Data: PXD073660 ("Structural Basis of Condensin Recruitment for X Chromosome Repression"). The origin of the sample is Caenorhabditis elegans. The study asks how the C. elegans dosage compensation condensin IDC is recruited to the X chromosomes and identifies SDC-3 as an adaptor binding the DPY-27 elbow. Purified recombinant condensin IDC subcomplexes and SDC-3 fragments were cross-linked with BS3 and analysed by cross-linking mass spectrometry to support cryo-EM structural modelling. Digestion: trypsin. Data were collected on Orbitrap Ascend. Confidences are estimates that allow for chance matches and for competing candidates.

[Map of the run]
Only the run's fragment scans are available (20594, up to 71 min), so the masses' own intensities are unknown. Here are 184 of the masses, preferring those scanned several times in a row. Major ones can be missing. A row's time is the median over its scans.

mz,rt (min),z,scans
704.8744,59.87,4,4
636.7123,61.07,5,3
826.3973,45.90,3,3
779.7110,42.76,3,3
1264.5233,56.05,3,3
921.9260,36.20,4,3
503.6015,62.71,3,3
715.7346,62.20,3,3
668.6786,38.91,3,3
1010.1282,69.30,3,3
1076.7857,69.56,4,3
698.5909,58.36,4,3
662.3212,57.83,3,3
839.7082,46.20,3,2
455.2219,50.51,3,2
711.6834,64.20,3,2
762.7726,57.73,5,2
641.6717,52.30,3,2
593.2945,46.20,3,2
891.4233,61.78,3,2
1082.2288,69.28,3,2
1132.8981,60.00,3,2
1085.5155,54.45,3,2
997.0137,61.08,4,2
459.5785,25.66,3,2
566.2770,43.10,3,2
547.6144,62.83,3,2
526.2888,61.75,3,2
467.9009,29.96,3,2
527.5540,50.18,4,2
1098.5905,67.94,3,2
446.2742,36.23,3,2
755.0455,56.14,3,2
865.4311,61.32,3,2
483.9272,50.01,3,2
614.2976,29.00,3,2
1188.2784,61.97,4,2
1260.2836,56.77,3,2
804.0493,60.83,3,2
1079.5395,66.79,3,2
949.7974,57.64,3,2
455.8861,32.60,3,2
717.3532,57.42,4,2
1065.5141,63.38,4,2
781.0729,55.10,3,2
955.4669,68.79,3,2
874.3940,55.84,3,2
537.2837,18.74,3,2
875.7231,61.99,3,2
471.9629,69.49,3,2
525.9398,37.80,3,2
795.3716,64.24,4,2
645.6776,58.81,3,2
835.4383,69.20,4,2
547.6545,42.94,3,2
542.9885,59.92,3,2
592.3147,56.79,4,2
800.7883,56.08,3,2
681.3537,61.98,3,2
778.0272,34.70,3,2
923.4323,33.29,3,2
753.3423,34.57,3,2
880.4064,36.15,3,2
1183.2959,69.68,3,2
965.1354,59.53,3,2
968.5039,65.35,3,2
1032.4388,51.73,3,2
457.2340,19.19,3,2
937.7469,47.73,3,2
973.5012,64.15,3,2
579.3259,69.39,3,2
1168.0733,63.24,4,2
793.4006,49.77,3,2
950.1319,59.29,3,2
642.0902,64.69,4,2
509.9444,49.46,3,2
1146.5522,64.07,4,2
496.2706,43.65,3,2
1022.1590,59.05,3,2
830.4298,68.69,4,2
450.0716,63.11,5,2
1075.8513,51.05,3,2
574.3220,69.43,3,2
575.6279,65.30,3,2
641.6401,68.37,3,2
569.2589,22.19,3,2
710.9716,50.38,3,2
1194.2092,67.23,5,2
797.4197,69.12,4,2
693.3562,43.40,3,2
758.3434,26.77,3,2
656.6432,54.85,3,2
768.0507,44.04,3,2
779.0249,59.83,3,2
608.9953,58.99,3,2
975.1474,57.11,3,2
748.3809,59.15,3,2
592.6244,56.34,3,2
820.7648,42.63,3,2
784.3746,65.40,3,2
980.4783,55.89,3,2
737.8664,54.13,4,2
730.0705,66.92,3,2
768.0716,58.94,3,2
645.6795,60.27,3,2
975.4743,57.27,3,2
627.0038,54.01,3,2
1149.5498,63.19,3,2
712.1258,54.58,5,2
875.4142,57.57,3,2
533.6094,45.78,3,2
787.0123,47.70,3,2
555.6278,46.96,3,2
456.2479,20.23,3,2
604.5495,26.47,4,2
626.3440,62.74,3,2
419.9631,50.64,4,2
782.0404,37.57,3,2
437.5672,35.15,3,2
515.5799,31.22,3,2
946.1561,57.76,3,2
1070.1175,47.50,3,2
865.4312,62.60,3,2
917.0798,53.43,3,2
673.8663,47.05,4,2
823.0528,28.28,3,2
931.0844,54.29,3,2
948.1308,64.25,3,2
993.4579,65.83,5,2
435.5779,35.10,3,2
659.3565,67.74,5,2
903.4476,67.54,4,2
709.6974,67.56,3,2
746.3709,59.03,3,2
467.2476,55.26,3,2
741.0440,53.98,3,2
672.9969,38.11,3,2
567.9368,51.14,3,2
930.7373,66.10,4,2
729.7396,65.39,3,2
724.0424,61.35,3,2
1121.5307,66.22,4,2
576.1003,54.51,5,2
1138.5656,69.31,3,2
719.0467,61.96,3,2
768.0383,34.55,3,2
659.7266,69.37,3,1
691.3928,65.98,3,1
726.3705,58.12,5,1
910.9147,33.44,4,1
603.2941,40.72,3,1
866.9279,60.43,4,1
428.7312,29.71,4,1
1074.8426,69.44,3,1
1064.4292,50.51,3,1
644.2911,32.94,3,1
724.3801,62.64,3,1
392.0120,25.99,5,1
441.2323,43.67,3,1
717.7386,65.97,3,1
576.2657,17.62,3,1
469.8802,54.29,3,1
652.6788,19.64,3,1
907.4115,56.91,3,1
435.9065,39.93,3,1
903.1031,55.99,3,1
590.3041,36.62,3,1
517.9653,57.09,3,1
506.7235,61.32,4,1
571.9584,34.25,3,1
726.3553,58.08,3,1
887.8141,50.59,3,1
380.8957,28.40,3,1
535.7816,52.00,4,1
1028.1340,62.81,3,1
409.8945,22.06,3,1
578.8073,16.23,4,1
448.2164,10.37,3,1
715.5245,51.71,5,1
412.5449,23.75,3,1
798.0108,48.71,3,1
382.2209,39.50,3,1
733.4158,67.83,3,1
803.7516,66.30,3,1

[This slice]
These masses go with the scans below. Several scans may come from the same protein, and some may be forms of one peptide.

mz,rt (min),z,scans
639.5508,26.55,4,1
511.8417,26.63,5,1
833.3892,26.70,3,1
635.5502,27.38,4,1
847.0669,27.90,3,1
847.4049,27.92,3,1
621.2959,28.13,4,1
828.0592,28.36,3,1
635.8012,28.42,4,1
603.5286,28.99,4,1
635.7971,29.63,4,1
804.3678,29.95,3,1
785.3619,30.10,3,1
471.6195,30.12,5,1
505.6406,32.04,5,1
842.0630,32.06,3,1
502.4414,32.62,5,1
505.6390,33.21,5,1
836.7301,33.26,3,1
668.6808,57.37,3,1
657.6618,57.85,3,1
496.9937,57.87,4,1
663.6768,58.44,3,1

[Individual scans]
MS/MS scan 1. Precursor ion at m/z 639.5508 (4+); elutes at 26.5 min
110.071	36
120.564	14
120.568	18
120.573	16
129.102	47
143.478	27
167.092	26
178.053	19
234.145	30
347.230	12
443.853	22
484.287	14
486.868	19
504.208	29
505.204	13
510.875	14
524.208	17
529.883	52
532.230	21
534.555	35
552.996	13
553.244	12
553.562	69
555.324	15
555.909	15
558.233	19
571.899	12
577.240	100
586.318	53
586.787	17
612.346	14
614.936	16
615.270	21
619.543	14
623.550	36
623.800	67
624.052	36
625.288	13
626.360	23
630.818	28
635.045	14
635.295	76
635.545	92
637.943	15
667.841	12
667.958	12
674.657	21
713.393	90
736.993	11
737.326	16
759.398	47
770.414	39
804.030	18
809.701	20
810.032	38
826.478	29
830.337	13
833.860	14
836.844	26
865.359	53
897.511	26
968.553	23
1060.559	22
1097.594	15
What each peak is: b14+++ (577.240), p-NH3++++ M+1 (635.545), y7+ (713.393), p-NH3++++ (635.295), b13+++ (553.562), p-CH4SO++++ M+1 (623.800), b14++ (865.359), b12+++ (529.883), y1-H2O+ (129.102), y21+++ M+1 (810.032), p-CH4SO++++ M+2 (624.052), immonium H (110.071), p-CH4SO++++ (623.550), y2+ (234.145), y8+ (826.478), b8++ (504.208), y9+ (897.511), y10+ (968.553), y6+ (626.360), b10+++ (443.853), y18+++ (674.657), b15+++ M+1 (615.270), y21+++ (809.701), b11+++ (486.868), internal H[+57.0215]EEA (524.208), b19+++ M+1 (737.326), b15+++ (614.936), y5+ (555.324), y11+ (1097.594), y4+ (484.287), p-H2O++++ (635.045), y3+ (347.230), b19+++ (736.993)
Candidate: KM[+15.9949]EESRDDQH[+57.0215]EEAALSAAHLSK
Confidence: 0.40
Alternatives: KM[+15.9949]EESRDDQHE[+57.0215]EAALSAAHLSK (0.15)
Same sequence; the site is what is uncertain.
Source protein: Mitotic chromosome and X-chromosome-associated protein mix-1 (mix-1, Q09591), if the peptide is right

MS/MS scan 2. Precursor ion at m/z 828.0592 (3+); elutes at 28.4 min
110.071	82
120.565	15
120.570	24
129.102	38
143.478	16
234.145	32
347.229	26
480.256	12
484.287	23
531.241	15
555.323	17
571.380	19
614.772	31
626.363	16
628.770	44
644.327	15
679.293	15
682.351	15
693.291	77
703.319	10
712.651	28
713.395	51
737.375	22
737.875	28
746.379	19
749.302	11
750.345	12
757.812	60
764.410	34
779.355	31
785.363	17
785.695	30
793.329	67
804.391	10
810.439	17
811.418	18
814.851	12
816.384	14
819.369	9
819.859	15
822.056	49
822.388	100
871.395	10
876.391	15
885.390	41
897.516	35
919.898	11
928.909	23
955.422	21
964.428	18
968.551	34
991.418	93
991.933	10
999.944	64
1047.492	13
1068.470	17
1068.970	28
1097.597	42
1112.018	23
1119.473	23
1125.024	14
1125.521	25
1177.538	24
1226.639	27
What each peak is: p-NH3+++ (822.388), b8+ (991.418), immonium H (110.071), b11++ (693.291), b13++ (793.329), b18++ (999.944), b12++ (757.812), y7+ (713.395), p-H2O+++ (822.056), b10++ (628.770), y11+ (1097.597), b15++ (885.390), y1-H2O+ (129.102), y9+ (897.516), y10+ (968.551), y2+ (234.145), y21+++ M+1 (785.695), b19++ M+1 (1068.970), y14-NH3++ (737.875), y12+ (1226.639), y3+ (347.229), b20++ M+1 (1125.521), y21++ (1177.538), y20++ (1112.018), b16++ (928.909), b9+ (1119.473), y4+ (484.287), y14-H2O++ (737.375), b17-H2O++ (955.422), y14++ (746.379), b17++ (964.428), y21+++ (785.363), b19++ (1068.470), y5+ (555.323), y6+ (626.363), b7+ (876.391), y13++ (682.351), b20++ (1125.024), y19++ (1047.492), b16-H2O++ (919.898), b12-NH3++ (749.302)
Candidate: KMEESRDDQHEEAALSAAHLSK
Confidence: 0.99
Alternatives: none in contention
Source protein: Mitotic chromosome and X-chromosome-associated protein mix-1 (mix-1, Q09591)

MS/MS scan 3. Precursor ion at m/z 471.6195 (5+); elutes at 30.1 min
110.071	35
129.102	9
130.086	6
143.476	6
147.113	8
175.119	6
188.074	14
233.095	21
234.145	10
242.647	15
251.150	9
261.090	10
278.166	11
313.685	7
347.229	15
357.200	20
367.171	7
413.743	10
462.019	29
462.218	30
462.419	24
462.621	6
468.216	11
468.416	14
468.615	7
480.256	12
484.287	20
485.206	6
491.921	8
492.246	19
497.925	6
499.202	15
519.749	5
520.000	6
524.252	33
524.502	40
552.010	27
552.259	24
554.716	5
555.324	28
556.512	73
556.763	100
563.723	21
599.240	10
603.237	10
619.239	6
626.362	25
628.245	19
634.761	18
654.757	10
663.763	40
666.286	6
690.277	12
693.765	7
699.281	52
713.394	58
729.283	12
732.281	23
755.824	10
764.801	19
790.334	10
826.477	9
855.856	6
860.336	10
Compared with scan 2, the neutral mass is about 128.09 Da lighter. Recurring here: that scan's y2+, y3+, y4+, y5+, y6+ and y7+. Shifted by that mass, divided by the ion's charge: that scan's b12++ to 693.765 (b11++ here), b13++ to 729.283 (b12++ here).
What each peak is: y7+ (713.394), immonium H (110.071), y5+ (555.324), y6+ (626.362), a2+ (233.095), y4+ (484.287), y7++ (357.200), b13++ (764.801), y3+ (347.229), y4++ (242.647), p-NH3^5 M+1 (468.416), b12++ (729.283), p-NH3^5 (468.216), y5++ (278.166), b2+ (261.090), y2+ (234.145), y8++ (413.743), y8+ (826.477), y1-H2O+ (129.102), y1+ (147.113), internal SAAH (367.171), b11++ (693.765), y6++ (313.685), p-NH3^5 M+2 (468.615), y1-NH3+ (130.086), y14+++ (497.925), b15-H2O++ (855.856)
Candidate: MEESRDDQHEEAALSAAHLSK
Confidence: 0.99
Alternatives: none in contention
Source protein: Mitotic chromosome and X-chromosome-associated protein mix-1 (mix-1, Q09591)

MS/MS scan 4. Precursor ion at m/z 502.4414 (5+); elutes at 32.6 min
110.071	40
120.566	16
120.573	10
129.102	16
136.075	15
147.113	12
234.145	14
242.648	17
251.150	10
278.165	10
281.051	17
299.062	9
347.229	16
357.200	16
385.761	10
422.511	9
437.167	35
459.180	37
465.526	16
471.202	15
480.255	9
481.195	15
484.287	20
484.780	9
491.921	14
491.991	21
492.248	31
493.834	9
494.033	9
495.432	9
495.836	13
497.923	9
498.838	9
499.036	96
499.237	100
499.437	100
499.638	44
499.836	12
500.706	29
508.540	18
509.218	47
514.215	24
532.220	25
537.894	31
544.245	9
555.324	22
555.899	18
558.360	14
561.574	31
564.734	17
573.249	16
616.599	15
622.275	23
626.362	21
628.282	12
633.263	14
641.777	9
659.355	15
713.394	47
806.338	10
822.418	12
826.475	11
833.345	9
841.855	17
Relative to scan 2, the neutral mass is about 26.01 Da heavier. The peaks in common include scan 2's y2+, y3+, y4+, y5+, y6+ and y7+. Moved by the same mass, divided by the ion's charge: scan 2's b10++ to 641.777, b13++ to 806.338.
What each peak is: p-NH3^5 M+2 (499.437), p-NH3^5 M+1 (499.237), p-NH3^5 (499.036), y7+ (713.394), b8++ (509.218), p-NH3^5 M+3 (499.638), immonium H (110.071), b14+++ (561.574), b13+++ (537.894), b8-NH3++ (500.706), b12+++ (514.215), y5+ (555.324), y6+ (626.362), y4+ (484.287), b9-NH3++ (564.734), y4++ (242.648), b14++ (841.855), y1-H2O+ (129.102), y7++ (357.200), b9++ (573.249), y3+ (347.229), b11+++ (471.202), y2+ (234.145), b10-NH3++ (633.263), b16+++ (628.282), y1+ (147.113), y8+ (826.475), y5++ (278.165), b13++ (806.338), internal HL (251.150), y14+++ (497.923), b10++ (641.777), y10++ (484.780), p-H2O^5 (498.838), b14-NH3++ (833.345), b4+ (544.245)
Candidate: [+26.0157]-KMEESRDDQHEEAALSAAHLSK
Confidence: 0.70
Alternatives: none in contention
Source protein: Mitotic chromosome and X-chromosome-associated protein mix-1 (mix-1, Q09591), if the peptide is right

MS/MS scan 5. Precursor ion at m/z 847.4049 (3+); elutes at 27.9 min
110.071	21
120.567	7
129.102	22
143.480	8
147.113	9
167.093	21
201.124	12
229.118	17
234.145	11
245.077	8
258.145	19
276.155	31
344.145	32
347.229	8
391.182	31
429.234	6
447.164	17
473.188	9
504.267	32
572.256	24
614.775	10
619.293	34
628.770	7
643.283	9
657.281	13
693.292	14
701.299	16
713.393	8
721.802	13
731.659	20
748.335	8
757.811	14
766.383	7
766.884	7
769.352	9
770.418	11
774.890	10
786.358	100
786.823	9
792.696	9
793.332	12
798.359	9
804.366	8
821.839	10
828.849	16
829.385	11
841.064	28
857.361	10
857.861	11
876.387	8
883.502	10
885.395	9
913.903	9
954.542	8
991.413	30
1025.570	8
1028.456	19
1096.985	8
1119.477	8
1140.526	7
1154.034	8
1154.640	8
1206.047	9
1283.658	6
What each peak is: no assignments
Candidate: unknown

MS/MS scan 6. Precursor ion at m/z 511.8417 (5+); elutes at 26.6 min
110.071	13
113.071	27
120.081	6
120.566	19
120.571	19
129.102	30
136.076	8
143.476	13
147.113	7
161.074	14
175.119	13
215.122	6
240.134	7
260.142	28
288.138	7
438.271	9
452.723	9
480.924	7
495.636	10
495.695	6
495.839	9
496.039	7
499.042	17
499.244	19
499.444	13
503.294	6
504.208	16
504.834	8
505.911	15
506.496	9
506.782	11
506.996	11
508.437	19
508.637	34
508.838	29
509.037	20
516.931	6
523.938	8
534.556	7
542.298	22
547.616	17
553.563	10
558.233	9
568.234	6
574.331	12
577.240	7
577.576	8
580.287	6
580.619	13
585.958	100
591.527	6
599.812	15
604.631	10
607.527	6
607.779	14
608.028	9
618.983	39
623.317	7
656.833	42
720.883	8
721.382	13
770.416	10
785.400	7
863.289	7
What each peak is: no assignments
Candidate: not identified

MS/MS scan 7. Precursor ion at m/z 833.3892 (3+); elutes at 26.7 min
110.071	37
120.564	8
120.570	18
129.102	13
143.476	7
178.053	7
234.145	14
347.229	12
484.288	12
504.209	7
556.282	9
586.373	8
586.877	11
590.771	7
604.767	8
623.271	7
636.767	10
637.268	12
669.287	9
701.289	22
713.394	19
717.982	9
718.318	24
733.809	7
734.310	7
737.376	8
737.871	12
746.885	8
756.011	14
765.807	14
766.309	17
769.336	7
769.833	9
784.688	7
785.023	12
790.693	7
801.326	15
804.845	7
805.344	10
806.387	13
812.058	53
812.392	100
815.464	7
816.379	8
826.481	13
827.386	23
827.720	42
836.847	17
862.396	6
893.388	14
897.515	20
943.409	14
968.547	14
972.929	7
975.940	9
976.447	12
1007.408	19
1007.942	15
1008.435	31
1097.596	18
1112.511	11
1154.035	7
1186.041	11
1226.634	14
Relative to scan 2, this peptide measures about 15.99 Da heavier. Recurring here: scan 2's y2+, y3+, y4+, y7+, y9+, y10+, y11+ and y12+. Shifted by that mass, divided by the ion's charge: that scan's b8+ to 1007.408, b10++ to 636.767, b11++ to 701.289, b12++ to 765.807, b13++ to 801.326.
What each peak is: p-CH4SO+++ M+1 (812.392), p-CH4SO+++ (812.058), p-NH3+++ (827.720), immonium H (110.071), b18++ M+1 (1008.435), p-H2O+++ (827.386), b11++ (701.289), y9+ (897.515), b8+ (1007.408), y7+ (713.394), y11+ (1097.596), b12++ M+1 (766.309), b14++ (836.847), b18++ (1007.942), b13++ (801.326), b12++ (765.807), y10+ (968.547), b15++ (893.388), b8-CH4SO+ (943.409), y2+ (234.145), y12+ (1226.634), y1-H2O+ (129.102), y8+ (826.481), y14-NH3++ (737.871), y3+ (347.229), b10++ M+1 (637.268), y4+ (484.288), b10++ (636.767), y14-H2O++ (737.376), y21+++ (790.693), b8++ (504.209)
Candidate: KM[+15.9949]EESRDDQHEEAALSAAHLSK
Confidence: 0.90
Alternatives: none in contention
Source protein: Mitotic chromosome and X-chromosome-associated protein mix-1 (mix-1, Q09591)

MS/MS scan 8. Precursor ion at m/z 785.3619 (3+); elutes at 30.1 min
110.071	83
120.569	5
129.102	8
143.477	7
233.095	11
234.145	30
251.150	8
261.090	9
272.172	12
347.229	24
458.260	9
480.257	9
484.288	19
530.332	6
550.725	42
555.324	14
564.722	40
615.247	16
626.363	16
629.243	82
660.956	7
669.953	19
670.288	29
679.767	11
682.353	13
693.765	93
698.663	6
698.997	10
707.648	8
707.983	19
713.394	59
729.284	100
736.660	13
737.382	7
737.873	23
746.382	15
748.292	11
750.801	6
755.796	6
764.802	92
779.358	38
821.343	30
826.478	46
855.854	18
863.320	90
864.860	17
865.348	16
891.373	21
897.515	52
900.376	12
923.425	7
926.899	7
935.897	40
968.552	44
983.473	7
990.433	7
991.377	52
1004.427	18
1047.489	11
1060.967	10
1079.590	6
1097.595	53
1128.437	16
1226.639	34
The same neutral mass as scan 3, in a different charge state and at about the same time. The peaks in common include scan 3's b13++, y2+, y3+, y4+, y5+, y6+, y7+ and y8+.
What each peak is: b12++ (729.284), b11++ (693.765), b13++ (764.802), b7+ (863.320), immonium H (110.071), b10++ (629.243), y7+ (713.394), y11+ (1097.595), b8+ (991.377), y9+ (897.515), y8+ (826.478), y10+ (968.552), b17++ (935.897), b9++ (564.722), p-H2O+++ (779.358), y12+ (1226.639), y2+ (234.145), b14++ (821.343), y3+ (347.229), y14-NH3++ (737.873), b16-H2O++ (891.373), y4+ (484.288), b18++ (1004.427), b15-H2O++ (855.854), b15++ (864.860), b9+ (1128.437), y6+ (626.363), y14++ (746.382), y5+ (555.324), y13++ (682.353), b16++ (900.376), y19++ (1047.489), b6+ (748.292), a2+ (233.095), b19++ (1060.967), y19+++ M+1 (698.997), b2+ (261.090), internal HL (251.150), y1-H2O+ (129.102), y14-H2O++ (737.382), b17-H2O++ (926.899), y19+++ (698.663), b13-H2O++ (755.796), y11-H2O+ (1079.590)
Candidate: MEESRDDQHEEAALSAAHLSK
Confidence: 0.99
Alternatives: none in contention
Source protein: Mitotic chromosome and X-chromosome-associated protein mix-1 (mix-1, Q09591)

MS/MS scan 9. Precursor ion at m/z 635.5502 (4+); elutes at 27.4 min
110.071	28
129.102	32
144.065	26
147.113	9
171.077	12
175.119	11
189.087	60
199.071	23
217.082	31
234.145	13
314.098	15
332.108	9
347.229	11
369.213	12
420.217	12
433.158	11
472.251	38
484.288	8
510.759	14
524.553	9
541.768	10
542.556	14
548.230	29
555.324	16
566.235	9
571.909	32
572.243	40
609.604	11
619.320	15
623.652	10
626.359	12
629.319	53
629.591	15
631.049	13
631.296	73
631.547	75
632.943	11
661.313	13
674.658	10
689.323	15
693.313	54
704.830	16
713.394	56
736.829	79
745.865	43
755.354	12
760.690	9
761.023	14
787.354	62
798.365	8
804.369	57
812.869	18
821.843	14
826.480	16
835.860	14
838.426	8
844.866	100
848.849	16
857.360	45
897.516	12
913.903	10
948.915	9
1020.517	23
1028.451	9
What each peak is: p-NH3++++ M+1 (631.547), p-NH3++++ (631.296), y21+++ (804.369), y7+ (713.394), b14++ (857.360), b14+++ M+1 (572.243), b14+++ (571.909), y1-H2O+ (129.102), b13+++ (548.230), immonium H (110.071), b14-NH3++ (848.849), y5+ (555.324), y8+ (826.480), y20+++ M+1 (761.023), b13++ (821.843), p-H2O++++ (631.049), y2+ (234.145), y6+ (626.359), y9+ (897.516), b15+++ (609.604), y3+ (347.229), b15++ (913.903), y18+++ (674.658), y1+ (147.113), y20+++ (760.690), b18++ (1028.451), b12+++ (524.553), y4+ (484.288), b21+++ (798.365)
Candidate: KMEESRDDQH[+57.0215]EEAALSAAHLSK
Confidence: 0.15
Alternatives: K[+57.0215]MEESRDDQHEEAALSAAHLSK (0.10); KMEESRDDQHE[+57.0215]EAALSAAHLSK (0.05); KMEESRDDQHEE[+57.0215]AALSAAHLSK (0.05)
Same sequence; the site is what is uncertain.
Source protein: Mitotic chromosome and X-chromosome-associated protein mix-1 (mix-1, Q09591), if the peptide is right

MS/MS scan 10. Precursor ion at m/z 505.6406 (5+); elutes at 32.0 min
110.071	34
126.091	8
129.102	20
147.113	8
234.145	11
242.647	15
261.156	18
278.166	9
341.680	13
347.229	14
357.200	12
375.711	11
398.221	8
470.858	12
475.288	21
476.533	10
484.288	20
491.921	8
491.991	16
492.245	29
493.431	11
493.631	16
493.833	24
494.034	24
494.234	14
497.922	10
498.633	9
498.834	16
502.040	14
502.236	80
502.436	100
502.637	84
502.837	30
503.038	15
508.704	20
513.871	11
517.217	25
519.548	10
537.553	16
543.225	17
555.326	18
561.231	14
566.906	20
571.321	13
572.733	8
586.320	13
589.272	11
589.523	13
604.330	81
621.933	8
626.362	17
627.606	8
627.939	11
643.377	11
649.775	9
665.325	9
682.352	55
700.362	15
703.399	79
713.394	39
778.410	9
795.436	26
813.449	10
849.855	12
What each peak is: p-NH3^5 M+1 (502.436), p-NH3^5 M+2 (502.637), p-NH3^5 (502.236), y13++ (682.352), y7+ (713.394), immonium H (110.071), p-NH3^5 M+3 (502.837), b8++ (517.217), b14+++ (566.906), b8-NH3++ (508.704), y1-H2O+ (129.102), y4+ (484.288), y5+ (555.326), b13+++ (543.225), y6+ (626.362), y4++ (242.647), p-H2O^5 (502.040), y3+ (347.229), b14++ (849.855), y7++ (357.200), y2+ (234.145), b12+++ (519.548), y14+++ (497.922), b11+++ (476.533), y5++ (278.166), b10++ (649.775), b9-NH3++ (572.733), y1+ (147.113)
Candidate: [+42.0106]-KMEESRDDQHEEAALSAAHLSK
Confidence: 0.30
Alternatives: none in contention
Source protein: Mitotic chromosome and X-chromosome-associated protein mix-1 (mix-1, Q09591), if the peptide is right

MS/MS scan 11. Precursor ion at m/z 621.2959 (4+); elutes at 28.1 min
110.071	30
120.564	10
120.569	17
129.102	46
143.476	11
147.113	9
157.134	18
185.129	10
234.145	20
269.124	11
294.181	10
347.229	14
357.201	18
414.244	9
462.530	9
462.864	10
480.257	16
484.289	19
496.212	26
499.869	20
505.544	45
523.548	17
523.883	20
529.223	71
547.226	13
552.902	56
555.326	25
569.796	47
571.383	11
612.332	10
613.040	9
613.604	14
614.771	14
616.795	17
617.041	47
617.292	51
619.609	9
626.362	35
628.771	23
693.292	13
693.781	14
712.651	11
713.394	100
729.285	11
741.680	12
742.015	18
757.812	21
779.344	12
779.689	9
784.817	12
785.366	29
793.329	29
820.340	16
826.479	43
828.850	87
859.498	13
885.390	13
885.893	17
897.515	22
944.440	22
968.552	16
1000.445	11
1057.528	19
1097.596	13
The same neutral mass as scan 2, at another charge and at about the same time. Shared peaks include scan 2's y4+, y5+, y6+, y7+, y9+, y10+, y11+ and y21+++.
What each peak is: y7+ (713.394), b14++ (828.850), b13+++ (529.223), b14+++ (552.902), p-NH3++++ M+1 (617.292), p-NH3++++ (617.041), y1-H2O+ (129.102), b12+++ (505.544), y8+ (826.479), y6+ (626.362), immonium H (110.071), b13++ (793.329), y21+++ (785.366), b8++ (496.212), y5+ (555.326), b10++ (628.771), y9+ (897.515), b12++ (757.812), y2+ (234.145), y4+ (484.289), y20+++ M+1 (742.015), internal AL-CO (157.134), y7++ (357.201), b15++ M+1 (885.893), p-H2O++++ (616.795), b14-NH3++ (820.340), y10+ (968.552), y3+ (347.229), b11++ (693.292), y11+ (1097.596), b15++ (885.390), y20+++ (741.680), b13-NH3++ (784.817), b19+++ (712.651), internal AL (185.129), b11+++ M+1 (462.864), b16+++ (619.609), b11+++ (462.530), y1+ (147.113)
Candidate: KMEESRDDQHEEAALSAAHLSK
Confidence: 0.99
Alternatives: none in contention
Source protein: Mitotic chromosome and X-chromosome-associated protein mix-1 (mix-1, Q09591)

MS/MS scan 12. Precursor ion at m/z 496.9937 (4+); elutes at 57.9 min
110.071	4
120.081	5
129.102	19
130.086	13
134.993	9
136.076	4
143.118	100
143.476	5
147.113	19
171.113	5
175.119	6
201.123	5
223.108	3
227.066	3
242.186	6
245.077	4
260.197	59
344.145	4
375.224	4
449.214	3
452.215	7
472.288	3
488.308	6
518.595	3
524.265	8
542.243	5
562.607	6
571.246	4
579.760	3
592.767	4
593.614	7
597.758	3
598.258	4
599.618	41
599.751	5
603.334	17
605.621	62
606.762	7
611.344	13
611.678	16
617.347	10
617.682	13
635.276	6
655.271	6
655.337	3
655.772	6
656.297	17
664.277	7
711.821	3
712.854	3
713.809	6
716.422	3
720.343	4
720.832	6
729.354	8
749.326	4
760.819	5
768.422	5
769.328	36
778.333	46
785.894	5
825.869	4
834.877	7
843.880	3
What each peak is: a2+ (143.118), y15+++ (605.621), y2+ (260.197), y1+ (147.113), y1-H2O+ (129.102), y5+ (603.334), y1-NH3+ (130.086), y10++ (617.347), y12++ (729.354), y13+++ (524.265), y2-H2O+ (242.186), y12-NH3++ (720.832), b11++ (635.276), y4+ (488.308), y14+++ (562.607), immonium F (120.081), b2+ (171.113), y13++ (785.894), internal DLD (344.145), y12-H2O++ (720.343), b10++ (571.246), b13++ (749.326), y3+ (375.224), internal ED (245.077), y6+ (716.422), internal ED-H2O (227.066)
Candidate: GIEDLGEKFNQLDLDLK with a calcium ion in place of two protons (+37.947 Da); the site is not settled
Confidence: 0.90
Alternatives: none in contention
Source protein: Mitotic chromosome and X-chromosome-associated protein mix-1 (mix-1, Q09591)

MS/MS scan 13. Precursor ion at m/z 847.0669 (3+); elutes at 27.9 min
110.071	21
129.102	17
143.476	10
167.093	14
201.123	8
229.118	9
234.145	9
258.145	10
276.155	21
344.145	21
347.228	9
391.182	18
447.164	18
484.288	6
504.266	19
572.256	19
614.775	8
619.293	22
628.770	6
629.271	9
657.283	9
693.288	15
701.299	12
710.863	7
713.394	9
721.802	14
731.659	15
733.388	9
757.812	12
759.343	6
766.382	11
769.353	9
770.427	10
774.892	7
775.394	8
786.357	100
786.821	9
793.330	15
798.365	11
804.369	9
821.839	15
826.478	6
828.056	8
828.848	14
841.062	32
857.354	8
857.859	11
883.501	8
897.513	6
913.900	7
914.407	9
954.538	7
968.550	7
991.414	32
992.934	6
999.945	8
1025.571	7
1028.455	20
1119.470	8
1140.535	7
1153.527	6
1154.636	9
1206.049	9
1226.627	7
Against scan 2, the neutral mass is about 57.02 Da heavier. Recurring here: that scan's b9+, y2+, y3+, y4+, y7+, y9+, y10+ and y12+. Shifted by that mass, divided by the ion's charge: that scan's b10++ to 657.283, b11++ to 721.802, b13++ to 821.839, b15++ to 913.900, b17++ to 992.934.
What each peak is: b8+ (991.414), p-H2O+++ (841.062), immonium H (110.071), b18++ (1028.455), y1-H2O+ (129.102), b13++ (821.839), b11++ (721.802), y14-NH3++ (766.382), b14++ M+1 (857.859), y3+ (347.228), y7+ (713.394), b10++ (657.283), y2+ (234.145), y21++ (1206.049), y21+++ (804.369), b15++ M+1 (914.407), b14++ (857.354), y14++ M+1 (775.394), b9+ (1119.470), y12+ (1226.627), y20++ (1140.535), y10+ (968.550), y13++ (710.863), b15++ (913.900), y14++ (774.892), b20++ (1153.527), y4+ (484.288), y8+ (826.478), b17++ (992.934), y9+ (897.513)
Candidate: KMEESRDDQH[+57.0215]EEAALSAAHLSK
Confidence: 0.55
Alternatives: KMEESRDDQHE[+57.0215]EAALSAAHLSK (0.05); KMEESRDDQHEE[+57.0215]AALSAAHLSK (0.05)
Same sequence; the site is what is uncertain.
Source protein: Mitotic chromosome and X-chromosome-associated protein mix-1 (mix-1, Q09591), if the peptide is right

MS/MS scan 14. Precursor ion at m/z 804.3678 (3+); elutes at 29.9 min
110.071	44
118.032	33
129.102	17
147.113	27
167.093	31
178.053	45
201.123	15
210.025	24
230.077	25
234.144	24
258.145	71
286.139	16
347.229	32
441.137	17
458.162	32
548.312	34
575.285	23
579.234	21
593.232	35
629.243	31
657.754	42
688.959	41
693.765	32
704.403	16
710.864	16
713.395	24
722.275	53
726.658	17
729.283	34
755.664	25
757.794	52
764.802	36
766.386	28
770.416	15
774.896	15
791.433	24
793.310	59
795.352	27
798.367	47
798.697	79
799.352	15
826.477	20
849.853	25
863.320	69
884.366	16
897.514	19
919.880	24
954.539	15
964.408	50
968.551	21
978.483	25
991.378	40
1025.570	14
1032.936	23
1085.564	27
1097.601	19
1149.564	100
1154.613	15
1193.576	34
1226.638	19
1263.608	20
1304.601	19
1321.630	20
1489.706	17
What each peak is: no assignments
Candidate: no confident match

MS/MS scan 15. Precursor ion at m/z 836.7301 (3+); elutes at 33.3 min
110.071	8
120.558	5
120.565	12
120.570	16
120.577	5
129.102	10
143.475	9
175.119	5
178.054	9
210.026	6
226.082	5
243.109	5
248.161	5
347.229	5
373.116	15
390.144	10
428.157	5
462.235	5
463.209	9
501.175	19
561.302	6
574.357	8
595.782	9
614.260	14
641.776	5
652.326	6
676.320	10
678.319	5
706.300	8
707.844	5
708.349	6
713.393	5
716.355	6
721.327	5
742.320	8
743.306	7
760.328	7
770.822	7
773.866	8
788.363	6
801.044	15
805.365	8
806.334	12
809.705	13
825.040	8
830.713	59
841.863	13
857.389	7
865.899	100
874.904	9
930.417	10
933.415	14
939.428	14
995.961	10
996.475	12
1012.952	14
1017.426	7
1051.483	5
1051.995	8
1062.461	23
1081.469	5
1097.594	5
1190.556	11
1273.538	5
What each peak is: no assignments
Candidate: not identified

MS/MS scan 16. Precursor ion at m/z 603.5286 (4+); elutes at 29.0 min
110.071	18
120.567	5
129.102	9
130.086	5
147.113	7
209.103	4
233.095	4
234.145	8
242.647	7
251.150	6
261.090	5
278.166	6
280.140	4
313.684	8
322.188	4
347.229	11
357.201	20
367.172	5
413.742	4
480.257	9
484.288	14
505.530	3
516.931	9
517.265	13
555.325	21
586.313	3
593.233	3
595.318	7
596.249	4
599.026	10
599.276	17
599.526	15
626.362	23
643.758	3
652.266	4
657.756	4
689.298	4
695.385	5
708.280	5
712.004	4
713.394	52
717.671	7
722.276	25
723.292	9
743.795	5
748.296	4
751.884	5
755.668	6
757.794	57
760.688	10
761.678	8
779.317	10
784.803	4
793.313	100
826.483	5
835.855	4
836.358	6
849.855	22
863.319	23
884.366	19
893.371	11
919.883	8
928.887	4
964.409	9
Relative to scan 8, this peptide measures about 57.02 Da heavier. Shared peaks include scan 8's b7+, y2+, y3+, y4+, y5+, y6+, y7+ and y8+. Moved by the same mass, divided by the ion's charge: that scan's b9++ to 593.233, b10++ to 657.756, b11++ to 722.276, b12++ to 757.794, b13++ to 793.313.
What each peak is: b13++ (793.313), b12++ (757.794), y7+ (713.394), b11++ (722.276), b7+ (863.319), y6+ (626.362), b14++ (849.855), y5+ (555.325), y7++ (357.201), b15-H2O++ (884.366), immonium H (110.071), p-NH3++++ (599.276), p-NH3++++ M+1 (599.526), y4+ (484.288), y14+++ M+1 (517.265), b15++ (893.371), y3+ (347.229), p-H2O++++ (599.026), y20+++ (760.688), y14+++ (516.931), b17++ (964.409), y1-H2O+ (129.102), y2+ (234.145), b16-H2O++ (919.883), y6++ (313.684), y19+++ (717.671), y4++ (242.647), y1+ (147.113), b20+++ (755.668), y5++ (278.166), internal HL (251.150), y8+ (826.483), y1-NH3+ (130.086), b2+ (261.090), y7-H2O+ (695.385), internal SAAH (367.172), y8++ (413.742), b16++ (928.887), b6+ (748.296), internal AHL (322.188), b13-NH3++ (784.803), a2+ (233.095), b10++ (657.756), internal AAH (280.140), internal AH (209.103), b12+++ (505.530), b9++ (593.233)
Candidate: MEESRDDQH[+57.0215]EEAALSAAHLSK
Confidence: 0.65
Alternatives: none in contention
Source protein: Mitotic chromosome and X-chromosome-associated protein mix-1 (mix-1, Q09591), if the peptide is right

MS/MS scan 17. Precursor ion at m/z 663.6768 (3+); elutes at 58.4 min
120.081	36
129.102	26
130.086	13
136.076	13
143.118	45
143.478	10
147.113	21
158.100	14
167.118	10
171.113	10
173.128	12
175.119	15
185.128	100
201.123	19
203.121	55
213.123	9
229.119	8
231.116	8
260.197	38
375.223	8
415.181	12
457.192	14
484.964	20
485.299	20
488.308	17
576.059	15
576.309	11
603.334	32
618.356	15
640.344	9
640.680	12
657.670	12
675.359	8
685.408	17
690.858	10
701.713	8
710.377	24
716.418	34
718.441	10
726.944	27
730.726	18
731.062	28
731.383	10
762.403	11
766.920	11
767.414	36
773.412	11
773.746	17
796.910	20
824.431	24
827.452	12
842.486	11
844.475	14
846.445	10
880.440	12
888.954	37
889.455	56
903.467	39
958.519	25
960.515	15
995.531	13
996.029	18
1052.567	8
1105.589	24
Relative to scan 12, this peptide measures about 4.06 Da heavier. The peaks in common include that scan's y1+, y2+, y3+, y4+, y5+ and y6+.
What each peak is: a2+ (185.128), y15++ M+1 (889.455), internal LG-CO (143.118), y2+ (260.197), y15++ (888.954), immonium F (120.081), y6+ (716.418), y5+ (603.334), y1-H2O+ (129.102), y8+ (958.519), y9+ (1105.589), y14++ (824.431), y12++ (710.377), y1+ (147.113), internal DL-CO (201.123), y4+ (488.308), y7+ (844.475), b4+ (457.192), y1-NH3+ (130.086), p-H2O+++ (657.670), y15-NH3++ (880.440), y7-NH3+ (827.452), internal EDLG (415.181), y13++ (766.920), internal LG (171.113), b2+ (213.123), y3+ (375.223), internal DL (229.119)
Candidate: [+42.0106]-GIEDLGEKFNQLDLDLK
Confidence: 0.85
Alternatives: none in contention
Source protein: Mitotic chromosome and X-chromosome-associated protein mix-1 (mix-1, Q09591)

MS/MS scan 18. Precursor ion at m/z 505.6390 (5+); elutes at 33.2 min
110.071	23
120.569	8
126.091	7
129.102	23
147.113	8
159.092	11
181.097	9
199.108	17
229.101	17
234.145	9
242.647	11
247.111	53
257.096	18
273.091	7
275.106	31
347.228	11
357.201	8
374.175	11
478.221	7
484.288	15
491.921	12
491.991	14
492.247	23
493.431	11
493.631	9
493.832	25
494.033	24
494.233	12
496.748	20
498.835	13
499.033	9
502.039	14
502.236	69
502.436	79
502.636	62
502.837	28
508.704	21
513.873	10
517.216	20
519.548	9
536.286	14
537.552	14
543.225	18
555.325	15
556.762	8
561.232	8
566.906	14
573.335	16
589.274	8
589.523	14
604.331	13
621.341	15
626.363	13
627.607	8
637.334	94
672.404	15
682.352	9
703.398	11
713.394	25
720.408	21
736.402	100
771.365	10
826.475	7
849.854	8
What each peak is: p-NH3^5 M+1 (502.436), p-NH3^5 (502.236), p-NH3^5 M+2 (502.636), p-NH3^5 M+3 (502.837), y7+ (713.394), immonium H (110.071), y1-H2O+ (129.102), b8-NH3++ (508.704), b8++ (517.216), b13+++ (543.225), y5+ (555.325), y4+ (484.288), b14+++ (566.906), p-H2O^5 (502.039), y6+ (626.363), y4++ (242.647), y3+ (347.228), b12+++ (519.548), y2+ (234.145), y13++ (682.352), b14++ (849.854), y1+ (147.113), y7++ (357.201), y8+ (826.475)
Candidate: [+42.0106]-KMEESRDDQHEEAALSAAHLSK
Confidence: 0.30
Alternatives: K[+42.0106]MEESRDDQHEEAALSAAHLSK (0.05)
Same sequence; the site is what is uncertain.
Source protein: Mitotic chromosome and X-chromosome-associated protein mix-1 (mix-1, Q09591), if the peptide is right

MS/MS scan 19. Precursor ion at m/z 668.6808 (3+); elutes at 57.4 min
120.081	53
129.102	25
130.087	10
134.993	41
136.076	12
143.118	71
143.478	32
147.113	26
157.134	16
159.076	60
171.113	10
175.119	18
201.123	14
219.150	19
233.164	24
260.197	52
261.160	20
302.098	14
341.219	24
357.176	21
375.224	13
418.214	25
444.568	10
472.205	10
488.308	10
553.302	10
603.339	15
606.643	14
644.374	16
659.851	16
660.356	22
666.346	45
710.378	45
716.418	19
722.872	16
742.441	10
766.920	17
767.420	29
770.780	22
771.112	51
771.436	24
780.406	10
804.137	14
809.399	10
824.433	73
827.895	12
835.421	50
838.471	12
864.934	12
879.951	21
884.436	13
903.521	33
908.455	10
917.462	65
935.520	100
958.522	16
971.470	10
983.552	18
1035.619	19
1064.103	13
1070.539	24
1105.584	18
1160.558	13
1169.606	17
Compared with scan 17, this peptide measures about 15.01 Da heavier. Shared peaks include scan 17's y4+, y5+, y6+, y8+, y9+, y12++, y13++ and y14++. Moved by the same mass: scan 17's b4+ to 472.205.
What each peak is: y14++ (824.433), a2+ (143.118), y15++ (917.462), immonium F (120.081), y2+ (260.197), y12++ (710.378), y13++ M+1 (767.420), y1+ (147.113), y1-H2O+ (129.102), b3+ (357.176), y6+ (716.418), y9+ (1105.584), y13++ (766.920), y8+ (958.522), y5+ (603.339), y3+ (375.224), b10+ (1160.558), b2+ (171.113), y4+ (488.308), y1-NH3+ (130.087), y9++ (553.302), y15-H2O++ (908.455), b4+ (472.205)
Candidate: GIE[+57.0215]DLGEKFNQLDLDLK
Confidence: 0.85
Alternatives: none in contention
Source protein: Mitotic chromosome and X-chromosome-associated protein mix-1 (mix-1, Q09591)

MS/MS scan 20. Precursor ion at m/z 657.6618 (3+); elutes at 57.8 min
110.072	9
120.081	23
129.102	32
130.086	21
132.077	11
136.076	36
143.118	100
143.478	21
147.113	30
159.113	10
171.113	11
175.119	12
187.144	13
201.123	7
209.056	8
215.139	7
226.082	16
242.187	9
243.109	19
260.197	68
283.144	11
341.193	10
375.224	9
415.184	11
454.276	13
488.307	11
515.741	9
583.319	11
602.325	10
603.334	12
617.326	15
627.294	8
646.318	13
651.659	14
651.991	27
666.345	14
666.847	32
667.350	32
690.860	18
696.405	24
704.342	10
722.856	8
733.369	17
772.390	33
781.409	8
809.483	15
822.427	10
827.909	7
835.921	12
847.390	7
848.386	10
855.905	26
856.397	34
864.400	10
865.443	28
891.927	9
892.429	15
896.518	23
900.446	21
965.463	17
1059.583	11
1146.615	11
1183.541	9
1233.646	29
What each peak is: a2+ (143.118), y2+ (260.197), b15++ (856.397), y1-H2O+ (129.102), y1+ (147.113), p-NH3+++ (651.991), immonium F (120.081), y1-NH3+ (130.086), y15-H2O++ M+1 (892.429), p-H2O+++ (651.659), y5+ (603.334), y4+ (488.307), b2+ (171.113), b4+ (415.184), y3+ (375.224), y15-H2O++ (891.927), y2-H2O+ (242.187), b15-H2O++ (847.390)
Candidate: GIEDLGEKFNQLDLDLK and an aluminium ion in place of three protons (+23.958 Da), position not fixed by the fragments
Confidence: 0.40
Alternatives: none in contention
Source protein: Mitotic chromosome and X-chromosome-associated protein mix-1 (mix-1, Q09591), if the peptide is right

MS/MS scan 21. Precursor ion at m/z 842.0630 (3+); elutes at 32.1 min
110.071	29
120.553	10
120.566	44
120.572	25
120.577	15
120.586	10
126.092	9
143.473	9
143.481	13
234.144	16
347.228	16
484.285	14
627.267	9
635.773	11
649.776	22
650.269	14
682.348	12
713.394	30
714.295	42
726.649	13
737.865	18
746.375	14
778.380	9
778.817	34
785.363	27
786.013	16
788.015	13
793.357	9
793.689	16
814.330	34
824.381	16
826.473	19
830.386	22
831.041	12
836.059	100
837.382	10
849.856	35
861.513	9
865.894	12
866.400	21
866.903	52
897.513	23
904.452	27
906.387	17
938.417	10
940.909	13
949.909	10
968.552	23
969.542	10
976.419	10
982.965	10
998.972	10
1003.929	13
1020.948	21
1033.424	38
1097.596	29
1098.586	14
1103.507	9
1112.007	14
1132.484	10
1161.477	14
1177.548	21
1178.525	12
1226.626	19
Relative to scan 2, the neutral mass is about 42.01 Da heavier. The peaks in common include scan 2's y9+, y10+, y11+, y12+, y13++, y14++, y20++ and y21++. Moved by the same mass, divided by the ion's charge: that scan's b8+ to 1033.424, b9+ to 1161.477, b10++ to 649.776, b11++ to 714.295, b12++ to 778.817.
What each peak is: p-H2O+++ (836.059), b11++ (714.295), b8+ (1033.424), b14++ (849.856), b13++ (814.330), b12++ (778.817), y7+ (713.394), y11+ (1097.596), immonium H (110.071), b6-H2O+ (785.363), y10+ (968.552), y9+ (897.513), b10++ (649.776), y21++ (1177.548), b18++ (1020.948), y8+ (826.473), y12+ (1226.626), y14-NH3++ (737.865), b15++ (906.387), y3+ (347.228), y2+ (234.144), b9+ (1161.477), y14++ (746.375), y20++ (1112.007), y4+ (484.285), b16-H2O++ (940.909), y13++ (682.348), y18++ (982.965), b17-H2O++ (976.419), b16++ (949.909), y20-NH3++ (1103.507)
Candidate: [+42.0106]-KMEESRDDQHEEAALSAAHLSK
Confidence: 0.85
Alternatives: none in contention
Source protein: Mitotic chromosome and X-chromosome-associated protein mix-1 (mix-1, Q09591)

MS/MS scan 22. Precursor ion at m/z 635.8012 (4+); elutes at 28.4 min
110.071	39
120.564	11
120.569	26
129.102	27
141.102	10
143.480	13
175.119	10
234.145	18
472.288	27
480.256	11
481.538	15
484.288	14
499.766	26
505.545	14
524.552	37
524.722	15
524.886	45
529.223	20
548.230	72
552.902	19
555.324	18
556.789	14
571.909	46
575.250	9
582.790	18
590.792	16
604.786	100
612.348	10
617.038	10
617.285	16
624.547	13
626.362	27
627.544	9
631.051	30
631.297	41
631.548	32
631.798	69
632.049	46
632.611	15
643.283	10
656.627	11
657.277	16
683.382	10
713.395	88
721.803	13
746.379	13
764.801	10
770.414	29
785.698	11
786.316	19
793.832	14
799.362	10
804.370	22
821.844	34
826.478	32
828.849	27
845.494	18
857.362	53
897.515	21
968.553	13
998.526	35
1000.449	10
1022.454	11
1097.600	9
What each peak is: no assignments
Candidate: not identified

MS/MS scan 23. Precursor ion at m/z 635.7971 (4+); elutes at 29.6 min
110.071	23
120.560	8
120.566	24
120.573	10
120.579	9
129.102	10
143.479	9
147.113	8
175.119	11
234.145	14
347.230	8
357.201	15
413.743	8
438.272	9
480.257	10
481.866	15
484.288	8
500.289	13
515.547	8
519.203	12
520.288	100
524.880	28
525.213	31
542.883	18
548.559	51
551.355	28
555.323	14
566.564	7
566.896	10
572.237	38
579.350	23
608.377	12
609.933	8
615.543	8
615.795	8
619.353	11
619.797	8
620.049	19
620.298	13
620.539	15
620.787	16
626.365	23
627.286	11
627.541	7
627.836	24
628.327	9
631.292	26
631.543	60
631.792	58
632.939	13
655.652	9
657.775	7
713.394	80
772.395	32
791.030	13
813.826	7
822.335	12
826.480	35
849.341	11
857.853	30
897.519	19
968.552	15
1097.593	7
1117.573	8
Relative to scan 21, the neutral mass is about 15.99 Da heavier. The peaks in common include that scan's y2+, y3+, y4+, y7+, y8+, y9+, y10+ and y11+. Moved by the same mass, divided by the ion's charge: scan 21's b10++ to 657.775, b13++ to 822.335, b14++ to 857.853.
What each peak is: y7+ (713.394), p-NH3++++ (631.543), p-NH3++++ M+1 (631.792), b13+++ (548.559), b14+++ (572.237), y8+ (826.480), b8++ (525.213), b14++ (857.853), b12+++ (524.880), p-H2O++++ (631.292), immonium H (110.071), y6+ (626.365), p-CH4SO++++ M+1 (620.049), y9+ (897.519), b11+++ (481.866), y10+ (968.552), y7++ (357.201), y2+ (234.145), y5+ (555.323), p-CH4SO++++ M+2 (620.298), b13++ (822.335), b14-NH3++ (849.341), y1-H2O+ (129.102), y18+++ (655.652), b15+++ (609.933), y1+ (147.113), y8++ (413.743), y4+ (484.288), y3+ (347.230), p-CH4SO++++ (619.797), b10++ (657.775), b13-NH3++ (813.826), y11+ (1097.593)
Candidate: [+42.0106]-KM[+15.9949]EESRDDQHEEAALSAAHLSK
Confidence: 0.75
Alternatives: none in contention
Source protein: Mitotic chromosome and X-chromosome-associated protein mix-1 (mix-1, Q09591), if the peptide is right

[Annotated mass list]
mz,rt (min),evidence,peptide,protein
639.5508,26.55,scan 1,KM[+15.9949]EESRDDQH[+57.0215]EEAALSAAHLSK (only a guess),"mix-1, if the peptide is right"
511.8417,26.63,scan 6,unlabelled,-
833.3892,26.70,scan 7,KM[+15.9949]EESRDDQHEEAALSAAHLSK,mix-1
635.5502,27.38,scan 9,KMEESRDDQH[+57.0215]EEAALSAAHLSK (only a guess),"mix-1, if the peptide is right"
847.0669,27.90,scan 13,KMEESRDDQH[+57.0215]EEAALSAAHLSK (uncertain),"mix-1, if the peptide is right"
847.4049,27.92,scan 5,unlabelled,-
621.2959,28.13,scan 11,KMEESRDDQHEEAALSAAHLSK,mix-1
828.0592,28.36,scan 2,KMEESRDDQHEEAALSAAHLSK,mix-1
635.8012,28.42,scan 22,unlabelled,-
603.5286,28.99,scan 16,MEESRDDQH[+57.0215]EEAALSAAHLSK (uncertain),"mix-1, if the peptide is right"
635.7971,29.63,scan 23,[+42.0106]-KM[+15.9949]EESRDDQHEEAALSAAHLSK (uncertain),"mix-1, if the peptide is right"
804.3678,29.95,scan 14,unlabelled,-
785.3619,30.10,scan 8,MEESRDDQHEEAALSAAHLSK,mix-1
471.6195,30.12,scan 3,MEESRDDQHEEAALSAAHLSK,mix-1
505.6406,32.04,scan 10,[+42.0106]-KMEESRDDQHEEAALSAAHLSK (only a guess),"mix-1, if the peptide is right"
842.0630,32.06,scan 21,[+42.0106]-KMEESRDDQHEEAALSAAHLSK,mix-1
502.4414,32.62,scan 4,[+26.0157]-KMEESRDDQHEEAALSAAHLSK (uncertain),"mix-1, if the peptide is right"
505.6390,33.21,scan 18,[+42.0106]-KMEESRDDQHEEAALSAAHLSK (only a guess),"mix-1, if the peptide is right"
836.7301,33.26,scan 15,unlabelled,-
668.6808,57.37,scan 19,GIE[+57.0215]DLGEKFNQLDLDLK,mix-1
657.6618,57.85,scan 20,GIEDLGEKFNQLDLDLK with an aluminium ion in place of three protons (+23.958 Da) (unlocalised) (only a guess),"mix-1, if the peptide is right"
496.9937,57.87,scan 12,GIEDLGEKFNQLDLDLK + a calcium ion in place of two protons (+37.947 Da) (site open),mix-1
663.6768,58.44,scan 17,[+42.0106]-GIEDLGEKFNQLDLDLK,mix-1

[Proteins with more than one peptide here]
- Scans 2, 3, 7, 8, 11, 12, 17, 19 and 21: 3 peptides of Mitotic chromosome and X-chromosome-associated protein mix-1 (mix-1, Q09591). These scans cover residues 260-276 and 284-305 of its 1244 residues. Scans 1, 4, 9, 10, 13, 16, 18, 20 and 23 may belong here too.